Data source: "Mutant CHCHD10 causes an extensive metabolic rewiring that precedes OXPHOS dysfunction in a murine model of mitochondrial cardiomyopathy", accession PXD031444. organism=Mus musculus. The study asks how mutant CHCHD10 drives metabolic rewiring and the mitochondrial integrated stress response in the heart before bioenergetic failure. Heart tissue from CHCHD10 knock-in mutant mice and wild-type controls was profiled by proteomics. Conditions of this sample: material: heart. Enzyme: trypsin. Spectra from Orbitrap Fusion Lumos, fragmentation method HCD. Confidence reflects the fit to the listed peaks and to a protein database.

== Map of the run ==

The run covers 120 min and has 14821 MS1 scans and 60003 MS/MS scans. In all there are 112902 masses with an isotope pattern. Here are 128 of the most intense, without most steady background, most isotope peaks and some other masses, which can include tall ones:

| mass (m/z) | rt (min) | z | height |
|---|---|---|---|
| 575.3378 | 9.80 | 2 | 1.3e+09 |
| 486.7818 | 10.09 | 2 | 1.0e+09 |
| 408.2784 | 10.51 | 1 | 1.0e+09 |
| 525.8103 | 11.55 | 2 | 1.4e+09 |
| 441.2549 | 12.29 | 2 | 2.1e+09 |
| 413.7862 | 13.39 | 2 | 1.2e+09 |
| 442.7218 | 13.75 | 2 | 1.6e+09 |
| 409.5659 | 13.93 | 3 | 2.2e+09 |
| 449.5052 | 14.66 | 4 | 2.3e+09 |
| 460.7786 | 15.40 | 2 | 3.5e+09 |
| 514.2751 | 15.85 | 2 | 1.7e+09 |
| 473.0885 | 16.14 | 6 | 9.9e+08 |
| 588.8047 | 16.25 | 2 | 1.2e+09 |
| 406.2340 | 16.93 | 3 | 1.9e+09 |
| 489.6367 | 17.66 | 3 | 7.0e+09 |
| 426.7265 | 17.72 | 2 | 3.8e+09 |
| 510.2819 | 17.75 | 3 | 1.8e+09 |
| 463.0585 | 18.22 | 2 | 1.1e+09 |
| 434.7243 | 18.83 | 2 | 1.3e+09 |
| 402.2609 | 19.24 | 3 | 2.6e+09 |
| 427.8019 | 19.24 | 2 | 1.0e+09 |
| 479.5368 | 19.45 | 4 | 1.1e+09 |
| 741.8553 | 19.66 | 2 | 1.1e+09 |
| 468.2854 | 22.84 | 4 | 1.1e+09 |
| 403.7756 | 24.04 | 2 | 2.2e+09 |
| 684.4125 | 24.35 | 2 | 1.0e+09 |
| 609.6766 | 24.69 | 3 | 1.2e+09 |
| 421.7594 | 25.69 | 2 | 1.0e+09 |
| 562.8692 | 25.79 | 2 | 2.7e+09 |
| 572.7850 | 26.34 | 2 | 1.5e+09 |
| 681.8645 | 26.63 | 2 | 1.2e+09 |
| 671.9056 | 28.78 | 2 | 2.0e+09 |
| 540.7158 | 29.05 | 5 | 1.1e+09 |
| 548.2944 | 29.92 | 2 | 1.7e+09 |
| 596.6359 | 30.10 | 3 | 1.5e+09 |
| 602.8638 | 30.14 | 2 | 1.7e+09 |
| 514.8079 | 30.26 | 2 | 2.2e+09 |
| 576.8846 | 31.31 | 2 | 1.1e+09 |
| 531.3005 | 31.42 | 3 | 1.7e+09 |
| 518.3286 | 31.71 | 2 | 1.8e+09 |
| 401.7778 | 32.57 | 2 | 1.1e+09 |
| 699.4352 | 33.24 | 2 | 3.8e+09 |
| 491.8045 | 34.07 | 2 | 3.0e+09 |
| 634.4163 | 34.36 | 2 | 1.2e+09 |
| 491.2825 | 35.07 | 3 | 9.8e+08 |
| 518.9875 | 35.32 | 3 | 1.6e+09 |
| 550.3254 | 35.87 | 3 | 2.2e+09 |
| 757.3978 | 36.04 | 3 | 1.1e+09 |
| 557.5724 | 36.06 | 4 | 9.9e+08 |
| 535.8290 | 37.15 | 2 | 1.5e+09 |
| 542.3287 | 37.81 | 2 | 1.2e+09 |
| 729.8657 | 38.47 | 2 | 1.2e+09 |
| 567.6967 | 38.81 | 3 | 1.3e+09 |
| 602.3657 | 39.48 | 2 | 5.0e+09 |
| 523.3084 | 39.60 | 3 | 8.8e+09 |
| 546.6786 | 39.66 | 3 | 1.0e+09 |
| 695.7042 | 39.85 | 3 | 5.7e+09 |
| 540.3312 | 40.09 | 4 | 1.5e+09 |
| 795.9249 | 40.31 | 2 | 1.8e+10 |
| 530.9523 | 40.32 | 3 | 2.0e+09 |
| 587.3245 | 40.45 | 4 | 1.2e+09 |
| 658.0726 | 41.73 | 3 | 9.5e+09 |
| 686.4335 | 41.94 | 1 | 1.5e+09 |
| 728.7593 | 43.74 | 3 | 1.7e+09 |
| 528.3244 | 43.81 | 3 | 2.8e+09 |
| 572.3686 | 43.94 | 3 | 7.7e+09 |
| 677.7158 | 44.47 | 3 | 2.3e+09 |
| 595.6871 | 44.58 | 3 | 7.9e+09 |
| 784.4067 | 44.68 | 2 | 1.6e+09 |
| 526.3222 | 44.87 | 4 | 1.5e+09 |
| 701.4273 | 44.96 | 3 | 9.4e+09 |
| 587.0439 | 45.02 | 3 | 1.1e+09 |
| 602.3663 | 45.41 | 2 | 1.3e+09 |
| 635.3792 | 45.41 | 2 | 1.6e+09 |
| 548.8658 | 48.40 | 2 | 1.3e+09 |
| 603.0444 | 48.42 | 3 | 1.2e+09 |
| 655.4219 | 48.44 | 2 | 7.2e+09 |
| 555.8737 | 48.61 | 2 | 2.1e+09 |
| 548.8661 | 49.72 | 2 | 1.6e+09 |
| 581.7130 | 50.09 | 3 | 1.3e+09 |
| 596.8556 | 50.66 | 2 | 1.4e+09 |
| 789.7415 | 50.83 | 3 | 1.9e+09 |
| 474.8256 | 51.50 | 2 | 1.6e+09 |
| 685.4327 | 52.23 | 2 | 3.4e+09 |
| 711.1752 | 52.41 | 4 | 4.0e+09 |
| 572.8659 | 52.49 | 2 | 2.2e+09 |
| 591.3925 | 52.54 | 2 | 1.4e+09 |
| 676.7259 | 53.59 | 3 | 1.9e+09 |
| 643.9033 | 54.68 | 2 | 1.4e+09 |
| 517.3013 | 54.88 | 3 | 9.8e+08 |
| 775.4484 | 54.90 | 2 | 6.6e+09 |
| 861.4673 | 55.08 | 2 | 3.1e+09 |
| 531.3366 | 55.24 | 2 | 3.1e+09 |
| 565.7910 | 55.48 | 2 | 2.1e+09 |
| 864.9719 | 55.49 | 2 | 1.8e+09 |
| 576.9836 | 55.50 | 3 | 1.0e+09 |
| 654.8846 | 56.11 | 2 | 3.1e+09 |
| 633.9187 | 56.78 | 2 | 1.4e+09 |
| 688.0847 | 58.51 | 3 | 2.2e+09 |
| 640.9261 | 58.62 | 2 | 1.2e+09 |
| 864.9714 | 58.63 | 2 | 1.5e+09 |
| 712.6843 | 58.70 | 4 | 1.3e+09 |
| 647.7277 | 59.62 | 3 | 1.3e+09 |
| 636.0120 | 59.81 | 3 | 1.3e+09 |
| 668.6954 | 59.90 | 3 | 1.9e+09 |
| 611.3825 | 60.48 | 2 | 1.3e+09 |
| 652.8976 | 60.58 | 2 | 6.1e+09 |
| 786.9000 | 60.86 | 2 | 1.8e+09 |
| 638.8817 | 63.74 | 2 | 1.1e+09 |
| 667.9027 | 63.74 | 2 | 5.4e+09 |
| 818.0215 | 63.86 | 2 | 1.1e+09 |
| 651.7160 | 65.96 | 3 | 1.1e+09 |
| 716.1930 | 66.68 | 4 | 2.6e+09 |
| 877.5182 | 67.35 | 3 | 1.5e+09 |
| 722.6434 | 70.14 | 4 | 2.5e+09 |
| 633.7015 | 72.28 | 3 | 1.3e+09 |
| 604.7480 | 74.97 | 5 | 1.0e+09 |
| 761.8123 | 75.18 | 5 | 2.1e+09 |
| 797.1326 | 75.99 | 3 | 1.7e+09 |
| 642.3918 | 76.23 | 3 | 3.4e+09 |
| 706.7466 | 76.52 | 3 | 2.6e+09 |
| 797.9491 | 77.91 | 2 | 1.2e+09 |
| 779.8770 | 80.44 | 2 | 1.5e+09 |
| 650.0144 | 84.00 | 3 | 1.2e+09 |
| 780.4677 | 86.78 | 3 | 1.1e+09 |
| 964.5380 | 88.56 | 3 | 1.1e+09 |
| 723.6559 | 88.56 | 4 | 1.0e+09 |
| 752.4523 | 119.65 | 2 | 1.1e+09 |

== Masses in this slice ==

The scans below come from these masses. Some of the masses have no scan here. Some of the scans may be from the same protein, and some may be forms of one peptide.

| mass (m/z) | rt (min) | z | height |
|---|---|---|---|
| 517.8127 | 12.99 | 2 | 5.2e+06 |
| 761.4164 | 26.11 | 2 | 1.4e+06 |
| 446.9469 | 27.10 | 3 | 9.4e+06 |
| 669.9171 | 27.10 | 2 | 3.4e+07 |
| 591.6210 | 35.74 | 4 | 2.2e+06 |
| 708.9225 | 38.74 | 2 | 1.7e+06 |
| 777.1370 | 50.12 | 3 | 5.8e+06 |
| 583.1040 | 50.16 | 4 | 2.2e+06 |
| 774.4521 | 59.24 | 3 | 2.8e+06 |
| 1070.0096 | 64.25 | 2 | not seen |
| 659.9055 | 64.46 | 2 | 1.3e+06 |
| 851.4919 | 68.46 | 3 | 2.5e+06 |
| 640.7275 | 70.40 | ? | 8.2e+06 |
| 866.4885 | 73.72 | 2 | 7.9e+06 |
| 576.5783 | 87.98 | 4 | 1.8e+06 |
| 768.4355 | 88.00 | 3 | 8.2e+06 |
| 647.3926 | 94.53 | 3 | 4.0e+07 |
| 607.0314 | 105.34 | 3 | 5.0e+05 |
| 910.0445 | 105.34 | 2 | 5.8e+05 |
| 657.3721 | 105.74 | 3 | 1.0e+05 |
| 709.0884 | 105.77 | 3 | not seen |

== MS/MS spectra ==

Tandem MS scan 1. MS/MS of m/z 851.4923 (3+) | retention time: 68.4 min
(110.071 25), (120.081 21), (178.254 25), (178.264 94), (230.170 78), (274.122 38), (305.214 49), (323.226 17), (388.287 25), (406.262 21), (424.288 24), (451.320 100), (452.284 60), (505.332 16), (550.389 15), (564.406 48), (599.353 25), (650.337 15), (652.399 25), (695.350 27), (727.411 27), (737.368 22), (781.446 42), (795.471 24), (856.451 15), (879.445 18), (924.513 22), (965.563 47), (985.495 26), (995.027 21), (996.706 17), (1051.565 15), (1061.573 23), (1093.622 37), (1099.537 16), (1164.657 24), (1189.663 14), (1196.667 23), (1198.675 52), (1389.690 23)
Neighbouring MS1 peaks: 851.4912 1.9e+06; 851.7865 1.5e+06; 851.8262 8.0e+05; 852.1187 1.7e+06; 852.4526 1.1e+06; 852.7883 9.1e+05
Fragment matches: 120.081 = Imm-F, 305.214 = intact tag, 424.288 = a1, 451.320 = y1, 452.284 = b1, 564.406 = y2, 599.353 = b2, 727.411 = b3, 856.451 = b4, 985.495 = b5, 995.027 = b11^2+, 996.706 = y3, 1051.565 = b12^2+, 1099.537 = b6
Peptide: (+304.21)-FFQEENTENLK(+304.21)LK(+304.21)
Assignment confidence: 0.99
Further peaks fit a co-eluting peptide: (+304.21)-TVFEALQAPAC(+57.02)HENMVK(+304.21) (3+), giving 505.332 = b2, 550.389 = y2, 652.399 = b3, 781.446 = b4, 795.471 = y4, 924.513 = y5, 965.563 = b6, 1061.573 = y6, 1093.622 = b7, 1164.657 = b8, 1389.690 = y9

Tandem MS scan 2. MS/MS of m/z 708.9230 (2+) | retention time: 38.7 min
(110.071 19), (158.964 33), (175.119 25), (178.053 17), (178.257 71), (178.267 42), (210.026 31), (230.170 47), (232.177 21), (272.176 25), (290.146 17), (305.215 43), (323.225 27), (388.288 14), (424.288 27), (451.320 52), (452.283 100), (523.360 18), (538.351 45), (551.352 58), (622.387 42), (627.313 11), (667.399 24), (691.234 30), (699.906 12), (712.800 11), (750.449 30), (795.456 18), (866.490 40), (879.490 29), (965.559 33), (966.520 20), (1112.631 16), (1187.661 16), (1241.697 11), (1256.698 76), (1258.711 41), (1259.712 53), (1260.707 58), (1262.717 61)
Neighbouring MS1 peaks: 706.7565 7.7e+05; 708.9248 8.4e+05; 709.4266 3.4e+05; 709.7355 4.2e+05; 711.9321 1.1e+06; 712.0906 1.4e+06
Fragment matches: 305.215 = intact tag, 424.288 = a1, 451.320 = y1, 452.283 = b1, 523.360 = a2, 538.351 = y2, 551.352 = b2, 622.387 = b3, 667.399 = y3, 750.449 = b4, 795.456 = y4, 866.490 = y5, 879.490 = b5, 965.559 = y6, 966.520 = b6
Peptide: (+304.21)-FVAQESK(+304.21)
Assignment confidence: 0.99

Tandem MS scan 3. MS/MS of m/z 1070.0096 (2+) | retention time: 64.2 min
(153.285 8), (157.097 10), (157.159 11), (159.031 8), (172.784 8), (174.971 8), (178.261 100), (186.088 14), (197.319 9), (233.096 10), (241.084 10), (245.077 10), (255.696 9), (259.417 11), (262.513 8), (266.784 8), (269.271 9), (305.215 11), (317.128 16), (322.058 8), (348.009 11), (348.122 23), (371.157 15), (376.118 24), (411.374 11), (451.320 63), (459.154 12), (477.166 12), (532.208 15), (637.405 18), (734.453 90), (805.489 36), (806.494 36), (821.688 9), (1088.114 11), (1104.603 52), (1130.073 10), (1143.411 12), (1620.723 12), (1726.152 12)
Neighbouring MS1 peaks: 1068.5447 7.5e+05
Fragment matches: 186.088 = GQ internal, 233.096 = b2, 245.077 = DE internal, 305.215 = intact tag, 317.128 = MGQ internal, 348.122 = b3, 371.157 = PSDA internal, 376.118 = MDE internal, 451.320 = y1, 459.154 = b4-H2O, 477.166 = b4, 637.405 = y2, 734.453 = y3, 805.489 = y4, 806.494 = y4 isotope, 1104.603 = y7
Peptide: TMDEMGQEIPSDAPWK(+304.21)
Assignment confidence: 0.99

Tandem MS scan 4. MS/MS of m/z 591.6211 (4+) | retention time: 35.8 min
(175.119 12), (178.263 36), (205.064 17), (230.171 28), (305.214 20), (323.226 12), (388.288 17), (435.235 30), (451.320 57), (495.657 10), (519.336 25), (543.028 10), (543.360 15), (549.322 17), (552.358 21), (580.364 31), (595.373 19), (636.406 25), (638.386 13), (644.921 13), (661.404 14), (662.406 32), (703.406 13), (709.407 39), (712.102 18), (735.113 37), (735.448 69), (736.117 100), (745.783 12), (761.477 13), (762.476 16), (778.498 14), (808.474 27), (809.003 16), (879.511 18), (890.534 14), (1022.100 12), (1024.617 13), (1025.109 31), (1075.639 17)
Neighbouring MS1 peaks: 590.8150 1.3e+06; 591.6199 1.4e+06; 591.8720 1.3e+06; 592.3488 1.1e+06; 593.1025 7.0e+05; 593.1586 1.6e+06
Fragment matches: 305.214 = intact tag, 451.320 = y1, 495.657 = b8^3+, 519.336 = b9^3+, 543.360 = b2-NH3, 552.358 = b10^3+, 580.364 = y2, 595.373 = b11^3+, 636.406 = b6-NH3^2+, 638.386 = b12^3+, 644.921 = b6^2+, 709.407 = y3, 778.498 = b9^2+, 808.474 = y4, 879.511 = y5, 1075.639 = y7
Peptide: (+304.21)-RVPQAK(+304.21)PVAVEEK(+304.21)
Assignment confidence: 0.99

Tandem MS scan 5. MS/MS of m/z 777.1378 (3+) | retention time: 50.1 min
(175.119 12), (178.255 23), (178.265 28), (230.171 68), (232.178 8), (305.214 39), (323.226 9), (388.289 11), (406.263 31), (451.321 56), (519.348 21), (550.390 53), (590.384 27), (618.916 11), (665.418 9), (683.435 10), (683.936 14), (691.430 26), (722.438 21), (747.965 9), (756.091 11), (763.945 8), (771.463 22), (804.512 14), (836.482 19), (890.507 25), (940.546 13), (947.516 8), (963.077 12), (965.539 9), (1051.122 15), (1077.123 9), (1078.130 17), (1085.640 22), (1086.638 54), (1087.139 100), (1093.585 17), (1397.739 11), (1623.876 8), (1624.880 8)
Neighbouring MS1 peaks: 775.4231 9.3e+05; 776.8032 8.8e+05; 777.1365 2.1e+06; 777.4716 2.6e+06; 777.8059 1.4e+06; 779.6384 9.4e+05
Fragment matches: 305.214 = intact tag, 406.263 = b1, 451.321 = y1, 519.348 = b2, 550.390 = y2, 590.384 = b3, 618.916 = b6^2+, 665.418 = y3, 683.435 = b7^2+, 683.936 = b7^2+ isotope, 691.430 = b4, 722.438 = y4, 771.463 = precursor-NH3^3+, 804.512 = b5, 836.482 = y5, 890.507 = b11^2+, 947.516 = y6-NH3, 1093.585 = y7
Peptide: (+304.21)-TLATIK(+304.21)EQNGDVK(+304.21)
Assignment confidence: 0.99

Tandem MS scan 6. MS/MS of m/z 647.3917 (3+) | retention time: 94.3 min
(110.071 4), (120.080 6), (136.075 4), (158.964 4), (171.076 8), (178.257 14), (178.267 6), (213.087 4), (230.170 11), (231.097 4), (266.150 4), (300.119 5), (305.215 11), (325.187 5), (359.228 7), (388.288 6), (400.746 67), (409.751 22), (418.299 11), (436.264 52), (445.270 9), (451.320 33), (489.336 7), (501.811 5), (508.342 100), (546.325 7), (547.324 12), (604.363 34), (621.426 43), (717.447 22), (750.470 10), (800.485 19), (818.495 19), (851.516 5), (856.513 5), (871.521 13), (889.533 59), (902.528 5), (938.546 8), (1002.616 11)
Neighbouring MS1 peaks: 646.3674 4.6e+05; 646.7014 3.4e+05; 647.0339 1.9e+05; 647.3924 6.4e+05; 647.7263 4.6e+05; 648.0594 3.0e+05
Fragment matches: 213.087 = TE-H2O internal, 231.097 = TE internal, 305.215 = intact tag, 418.299 = b1, 451.320 = y1, 489.336 = b2, 508.342 = y2, 604.363 = b3, 621.426 = y3, 717.447 = b4, 750.470 = y4, 800.485 = b5-H2O, 818.495 = b5, 851.516 = y5, 871.521 = b6-H2O, 889.533 = b6, 938.546 = y6, 1002.616 = b7
Peptide: (+304.21)-LADITAISTELGK(+304.21)
Assignment confidence: 0.99

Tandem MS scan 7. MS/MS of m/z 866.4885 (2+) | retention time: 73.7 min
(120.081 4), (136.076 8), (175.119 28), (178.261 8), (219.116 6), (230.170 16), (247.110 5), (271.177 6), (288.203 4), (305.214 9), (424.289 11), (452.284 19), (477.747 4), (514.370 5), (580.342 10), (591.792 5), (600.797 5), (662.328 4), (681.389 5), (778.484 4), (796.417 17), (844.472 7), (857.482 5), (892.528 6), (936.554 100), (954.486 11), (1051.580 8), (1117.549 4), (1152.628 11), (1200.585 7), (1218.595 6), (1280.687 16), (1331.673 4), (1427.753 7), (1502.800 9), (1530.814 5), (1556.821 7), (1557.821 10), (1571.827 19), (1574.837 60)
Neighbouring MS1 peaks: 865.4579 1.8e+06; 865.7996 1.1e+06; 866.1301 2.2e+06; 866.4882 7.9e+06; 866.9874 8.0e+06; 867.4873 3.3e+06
Fragment matches: 120.081 = Imm-F, 136.076 = Imm-Y, 175.119 = y1, 271.177 = y2-NH3, 288.203 = y2, 305.214 = intact tag, 424.289 = a1, 452.284 = b1, 514.370 = y4, 580.342 = b2, 681.389 = b3, 778.484 = y6, 796.417 = b4, 857.482 = precursor-H2O^2+, 936.554 = y8, 954.486 = b6, 1051.580 = y9, 1117.549 = b7, 1152.628 = y10, 1200.585 = b8-H2O, 1218.595 = b8, 1280.687 = y11, 1331.673 = b9
Peptide: (+304.21)-FQTDGTYTLIIR
Assignment confidence: 0.99

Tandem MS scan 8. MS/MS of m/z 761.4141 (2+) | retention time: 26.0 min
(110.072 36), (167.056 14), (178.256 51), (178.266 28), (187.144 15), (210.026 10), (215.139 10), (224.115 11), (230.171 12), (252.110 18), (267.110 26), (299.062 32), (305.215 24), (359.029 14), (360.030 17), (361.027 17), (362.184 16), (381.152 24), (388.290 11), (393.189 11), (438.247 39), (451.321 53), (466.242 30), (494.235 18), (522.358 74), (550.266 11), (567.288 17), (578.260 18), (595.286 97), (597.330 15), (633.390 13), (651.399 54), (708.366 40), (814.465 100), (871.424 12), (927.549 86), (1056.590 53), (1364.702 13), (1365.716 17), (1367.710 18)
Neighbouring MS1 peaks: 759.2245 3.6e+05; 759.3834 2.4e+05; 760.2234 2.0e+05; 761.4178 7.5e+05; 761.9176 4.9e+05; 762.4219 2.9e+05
Fragment matches: 110.072 = Imm-H, 187.144 = a2, 215.139 = b2, 224.115 = NH-CO internal, 252.110 = NH internal, 267.110 = HE internal, 305.215 = intact tag, 381.152 = NHE internal, 438.247 = a4, 451.321 = y1, 466.242 = b4, 494.235 = LNHE internal, 522.358 = y2, 567.288 = a5, 578.260 = b5-NH3, 595.286 = b5, 597.330 = y7^2+, 633.390 = y3-H2O, 651.399 = y3, 708.366 = b6, 814.465 = y4, 871.424 = b7, 927.549 = y5, 1056.590 = y6
Peptide: TLNHEIYEAK(+304.21)
Assignment confidence: 0.99

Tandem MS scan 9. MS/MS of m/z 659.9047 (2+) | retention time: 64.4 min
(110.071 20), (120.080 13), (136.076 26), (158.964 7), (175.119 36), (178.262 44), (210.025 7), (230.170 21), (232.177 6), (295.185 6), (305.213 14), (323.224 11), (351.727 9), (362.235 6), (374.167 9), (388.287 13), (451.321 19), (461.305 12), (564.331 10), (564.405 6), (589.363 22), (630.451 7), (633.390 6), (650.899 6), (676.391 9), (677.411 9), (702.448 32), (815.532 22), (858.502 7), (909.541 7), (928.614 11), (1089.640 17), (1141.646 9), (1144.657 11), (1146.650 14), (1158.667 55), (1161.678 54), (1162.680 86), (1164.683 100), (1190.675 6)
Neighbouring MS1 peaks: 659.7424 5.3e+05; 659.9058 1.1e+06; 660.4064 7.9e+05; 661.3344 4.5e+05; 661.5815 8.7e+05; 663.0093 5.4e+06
Fragment matches: 175.119 = y1, 305.213 = intact tag, 362.235 = b1, 374.167 = y3-NH3, 461.305 = b2, 589.363 = b3, 650.899 = precursor-H2O^2+, 702.448 = b4, 815.532 = b5, 858.502 = y7, 928.614 = b6
Peptide: (+304.21)-GVQLLLSER
Assignment confidence: 0.99

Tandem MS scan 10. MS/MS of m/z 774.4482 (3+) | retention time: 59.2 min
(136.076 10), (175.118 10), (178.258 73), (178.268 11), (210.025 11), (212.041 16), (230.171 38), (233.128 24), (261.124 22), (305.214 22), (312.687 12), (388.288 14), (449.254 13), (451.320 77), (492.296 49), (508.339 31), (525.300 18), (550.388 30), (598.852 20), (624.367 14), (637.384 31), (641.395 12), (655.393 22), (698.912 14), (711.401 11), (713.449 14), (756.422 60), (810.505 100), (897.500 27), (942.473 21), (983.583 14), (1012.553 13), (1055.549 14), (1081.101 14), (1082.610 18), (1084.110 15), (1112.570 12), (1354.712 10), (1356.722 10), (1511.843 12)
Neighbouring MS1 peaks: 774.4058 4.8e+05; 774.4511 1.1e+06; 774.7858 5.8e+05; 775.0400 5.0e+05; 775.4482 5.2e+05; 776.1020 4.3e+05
Fragment matches: 136.076 = Imm-Y, 233.128 = PY-CO internal, 261.124 = PY internal, 305.214 = intact tag, 451.320 = y1, 492.296 = b3^2+, 550.388 = y2, 598.852 = b6^2+, 655.393 = b7^2+, 698.912 = b8^2+, 713.449 = y3, 756.422 = b9^2+, 810.505 = y4, 983.583 = b3, 1511.843 = b9
Peptide: (+304.21)-K(+304.21)MDVGGLSDPYVK(+304.21)
Assignment confidence: 0.99

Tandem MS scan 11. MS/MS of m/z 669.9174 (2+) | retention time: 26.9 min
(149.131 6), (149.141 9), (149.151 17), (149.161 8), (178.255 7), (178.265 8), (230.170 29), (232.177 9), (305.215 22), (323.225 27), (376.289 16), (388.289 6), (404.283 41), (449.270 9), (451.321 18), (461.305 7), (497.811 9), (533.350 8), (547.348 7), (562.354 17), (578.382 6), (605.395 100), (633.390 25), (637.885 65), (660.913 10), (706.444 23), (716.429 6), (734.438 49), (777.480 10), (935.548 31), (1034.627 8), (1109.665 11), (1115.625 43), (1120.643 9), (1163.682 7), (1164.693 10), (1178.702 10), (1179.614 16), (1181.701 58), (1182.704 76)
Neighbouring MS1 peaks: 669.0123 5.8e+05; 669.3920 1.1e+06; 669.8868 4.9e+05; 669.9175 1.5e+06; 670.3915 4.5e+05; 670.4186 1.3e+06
Fragment matches: 305.215 = intact tag, 376.289 = a1, 404.283 = b1, 451.321 = y1, 461.305 = b2, 562.354 = b3, 605.395 = y3, 633.390 = b4, 660.913 = precursor-H2O^2+, 706.444 = y4, 716.429 = b5-H2O, 734.438 = b5, 777.480 = y5, 935.548 = y7
Peptide: (+304.21)-VGTATPGK(+304.21)
Assignment confidence: 0.99

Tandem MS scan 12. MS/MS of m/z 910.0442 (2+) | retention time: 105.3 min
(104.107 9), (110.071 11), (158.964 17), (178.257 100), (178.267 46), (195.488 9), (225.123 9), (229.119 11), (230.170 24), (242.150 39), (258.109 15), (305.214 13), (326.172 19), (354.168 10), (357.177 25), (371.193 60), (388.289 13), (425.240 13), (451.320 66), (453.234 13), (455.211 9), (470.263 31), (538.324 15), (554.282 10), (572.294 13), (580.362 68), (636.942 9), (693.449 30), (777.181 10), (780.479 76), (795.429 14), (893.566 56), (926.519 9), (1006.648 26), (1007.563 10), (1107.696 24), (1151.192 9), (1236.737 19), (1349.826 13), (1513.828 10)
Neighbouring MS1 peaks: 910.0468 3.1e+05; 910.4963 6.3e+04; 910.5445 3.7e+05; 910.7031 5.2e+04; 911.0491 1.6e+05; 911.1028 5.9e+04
Fragment matches: 225.123 = b2-NH3, 229.119 = EV internal, 242.150 = b2, 258.109 = QE internal, 305.214 = intact tag, 354.168 = b3-NH3, 357.177 = QEV internal, 371.193 = b3, 451.320 = y1, 453.234 = b4-NH3, 470.263 = b4, 580.362 = y2, 693.449 = y3, 780.479 = y4, 795.429 = b7-H2O, 893.566 = y5, 926.519 = b8, 1006.648 = y6, 1107.696 = y7, 1236.737 = y8, 1349.826 = y9
Peptide: LQEVIETLLSLEK(+304.21)
Assignment confidence: 0.99

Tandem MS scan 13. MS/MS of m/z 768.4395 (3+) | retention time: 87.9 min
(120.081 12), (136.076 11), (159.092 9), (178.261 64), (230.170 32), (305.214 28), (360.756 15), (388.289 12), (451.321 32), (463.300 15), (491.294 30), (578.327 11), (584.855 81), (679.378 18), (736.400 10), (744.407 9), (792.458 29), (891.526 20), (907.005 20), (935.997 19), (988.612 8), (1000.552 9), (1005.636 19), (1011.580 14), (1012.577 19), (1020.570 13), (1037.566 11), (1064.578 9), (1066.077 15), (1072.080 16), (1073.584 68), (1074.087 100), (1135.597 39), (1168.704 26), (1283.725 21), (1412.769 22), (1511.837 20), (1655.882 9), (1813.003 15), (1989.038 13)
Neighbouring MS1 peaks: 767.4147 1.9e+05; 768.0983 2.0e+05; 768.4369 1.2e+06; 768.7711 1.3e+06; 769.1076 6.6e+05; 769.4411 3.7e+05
Fragment matches: 136.076 = Imm-Y, 159.092 = Imm-W, 305.214 = intact tag, 360.756 = y3^2+, 451.321 = y1, 463.300 = a1, 491.294 = b1, 578.327 = b2, 584.855 = y7^2+, 679.378 = b3, 792.458 = b4, 891.526 = b5, 907.005 = y13^2+, 988.612 = y6-NH3, 1005.636 = y6, 1020.570 = b6, 1135.597 = b7, 1168.704 = y7, 1283.725 = y8, 1412.769 = y9, 1511.837 = y10, 1813.003 = y13
Peptide: (+304.21)-WSTLVEDYGVELRK(+304.21)
Assignment confidence: 0.99

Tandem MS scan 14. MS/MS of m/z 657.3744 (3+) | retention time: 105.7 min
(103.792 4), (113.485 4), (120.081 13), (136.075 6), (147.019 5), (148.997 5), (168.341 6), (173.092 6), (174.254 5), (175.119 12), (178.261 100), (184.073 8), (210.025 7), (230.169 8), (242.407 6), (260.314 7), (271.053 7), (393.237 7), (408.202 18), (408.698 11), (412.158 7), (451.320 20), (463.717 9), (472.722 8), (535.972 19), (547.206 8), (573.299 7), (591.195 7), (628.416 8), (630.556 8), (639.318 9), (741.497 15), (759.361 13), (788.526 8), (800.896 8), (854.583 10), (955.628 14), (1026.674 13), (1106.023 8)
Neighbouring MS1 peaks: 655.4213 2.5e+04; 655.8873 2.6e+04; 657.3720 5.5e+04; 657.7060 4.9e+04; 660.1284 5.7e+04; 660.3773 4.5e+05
Fragment matches: 175.119 = y1, 408.698 = b5^2+, 463.717 = b6-H2O^2+, 472.722 = b6^2+, 573.299 = b2, 628.416 = y5, 741.497 = y6, 759.361 = b4, 854.583 = y7, 955.628 = y8, 1026.674 = y9
Peptide: (+304.21)-H(+15.99)DADGQATLLNLLLR
Assignment confidence: 0.75
Next best: another sequence or form, 0.25

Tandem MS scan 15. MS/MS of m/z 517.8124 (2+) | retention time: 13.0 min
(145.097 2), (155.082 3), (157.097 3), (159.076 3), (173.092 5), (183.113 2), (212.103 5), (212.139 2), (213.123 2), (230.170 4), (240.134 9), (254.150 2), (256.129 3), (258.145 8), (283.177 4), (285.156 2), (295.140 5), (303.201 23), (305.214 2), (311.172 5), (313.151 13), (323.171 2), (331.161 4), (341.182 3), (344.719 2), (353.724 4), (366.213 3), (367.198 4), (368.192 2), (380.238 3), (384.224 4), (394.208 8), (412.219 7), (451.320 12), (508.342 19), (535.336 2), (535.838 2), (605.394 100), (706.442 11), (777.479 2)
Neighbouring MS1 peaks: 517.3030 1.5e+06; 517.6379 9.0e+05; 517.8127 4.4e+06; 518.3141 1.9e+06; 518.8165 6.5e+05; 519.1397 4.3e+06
Compared with scan 11, the neutral mass is about 304.21 Da lighter. Shared peaks include scan 11's y1, y3, y4 and y5. Moved by the same mass: scan 11's b2 to 157.097, b3 to 258.145.
Fragment matches: 145.097 = TA-CO internal, 155.082 = PG internal, 157.097 = b2, 159.076 = GT internal, 173.092 = TA internal, 240.134 = b3-H2O, 256.129 = TPG internal, 258.145 = b3, 305.214 = intact tag, 311.172 = b4-H2O, 331.161 = GTAT internal, 344.719 = y4-H2O^2+, 353.724 = y4^2+, 380.238 = y5-H2O^2+, 412.219 = b5-H2O, 451.320 = y1, 508.342 = y2, 605.394 = y3, 706.442 = y4, 777.479 = y5
Peptide: VGTATPGK(+304.21)
Assignment confidence: 0.99

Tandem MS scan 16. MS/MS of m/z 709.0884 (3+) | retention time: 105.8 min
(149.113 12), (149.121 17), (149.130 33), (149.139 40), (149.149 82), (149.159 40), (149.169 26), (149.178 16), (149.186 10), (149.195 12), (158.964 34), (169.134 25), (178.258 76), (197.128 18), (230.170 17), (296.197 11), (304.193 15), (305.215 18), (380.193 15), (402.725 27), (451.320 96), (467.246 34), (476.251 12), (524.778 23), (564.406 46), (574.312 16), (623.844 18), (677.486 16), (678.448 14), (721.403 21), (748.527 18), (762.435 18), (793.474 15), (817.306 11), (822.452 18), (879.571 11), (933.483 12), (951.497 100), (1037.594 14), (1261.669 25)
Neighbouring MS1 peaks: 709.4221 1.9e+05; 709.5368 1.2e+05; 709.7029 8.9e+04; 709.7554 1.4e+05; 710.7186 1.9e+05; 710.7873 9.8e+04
Fragment matches: 296.197 = PVV internal, 305.215 = intact tag, 451.320 = y1, 564.406 = y2, 677.486 = y3, 721.403 = b4, 748.527 = y4, 822.452 = b5, 879.571 = y5, 933.483 = b6-H2O, 951.497 = b6
Peptide: (+304.21)-DSTLTEPVVMALLK(+304.21)
Assignment confidence: 0.99

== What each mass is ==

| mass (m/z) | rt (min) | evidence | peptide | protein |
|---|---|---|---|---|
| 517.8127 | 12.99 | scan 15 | VGTATPGK(+304.21) | Gbe1 |
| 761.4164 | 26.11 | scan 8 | TLNHEIYEAK(+304.21) | Maob |
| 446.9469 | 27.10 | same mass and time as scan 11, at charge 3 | (+304.21)-VGTATPGK(+304.21) | Gbe1 |
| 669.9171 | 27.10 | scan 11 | (+304.21)-VGTATPGK(+304.21) | Gbe1 |
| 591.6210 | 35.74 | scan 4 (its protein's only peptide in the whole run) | (+304.21)-RVPQAK(+304.21)PVAVEEK(+304.21) | Ccdc12 (rests on one peptide) |
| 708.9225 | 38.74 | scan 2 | (+304.21)-FVAQESK(+304.21) | Plekhm2 |
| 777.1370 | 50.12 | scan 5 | (+304.21)-TLATIK(+304.21)EQNGDVK(+304.21) | Psmd12 |
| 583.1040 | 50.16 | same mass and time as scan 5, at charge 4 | (+304.21)-TLATIK(+304.21)EQNGDVK(+304.21) | Psmd12 |
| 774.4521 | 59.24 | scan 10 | (+304.21)-K(+304.21)MDVGGLSDPYVK(+304.21) | Syt1 (or a close relative) |
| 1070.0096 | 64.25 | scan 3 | TMDEMGQEIPSDAPWK(+304.21) | Maob |
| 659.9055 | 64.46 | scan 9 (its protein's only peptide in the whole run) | (+304.21)-GVQLLLSER | Aifm2 (rests on one peptide) |
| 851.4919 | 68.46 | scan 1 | (+304.21)-FFQEENTENLK(+304.21)LK(+304.21) | Psmd12 |
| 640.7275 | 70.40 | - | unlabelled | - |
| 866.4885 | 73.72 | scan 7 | (+304.21)-FQTDGTYTLIIR | Psmd3 |
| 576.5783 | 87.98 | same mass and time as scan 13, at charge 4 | (+304.21)-WSTLVEDYGVELRK(+304.21) | Psmd12 |
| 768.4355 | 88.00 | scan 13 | (+304.21)-WSTLVEDYGVELRK(+304.21) | Psmd12 |
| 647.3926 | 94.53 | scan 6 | (+304.21)-LADITAISTELGK(+304.21) | Plekhm2 |
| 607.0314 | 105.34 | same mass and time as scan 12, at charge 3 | LQEVIETLLSLEK(+304.21) | Psmd12 |
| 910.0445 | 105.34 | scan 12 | LQEVIETLLSLEK(+304.21) | Psmd12 |
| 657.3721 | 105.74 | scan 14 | (+304.21)-H(+15.99)DADGQATLLNLLLR (uncertain) | Psmd3, if the peptide is right |
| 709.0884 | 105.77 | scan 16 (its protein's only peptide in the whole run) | (+304.21)-DSTLTEPVVMALLK(+304.21) | Ppp2r5c (rests on one peptide) |

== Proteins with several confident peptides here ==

- Scans 1, 5, 12 and 13: 4 peptides of 26S proteasome non-ATPase regulatory subunit 12 (Psmd12, Q9D8W5). These scans cover residues 40-52, 148-160, 213-225 and 317-330 of its 456 residues.
- Scans 2 and 6: 2 peptides of Pleckstrin homology domain-containing family M member 2 (Plekhm2, Q80TQ5). These scans cover residues 727-733 and 917-929 of its 1018 residues.
- Scans 3 and 8: 2 peptides of Amine oxidase [flavin-containing] B (Maob, Q8BW75). These scans cover residues 121-136 and 249-258 of its 520 residues.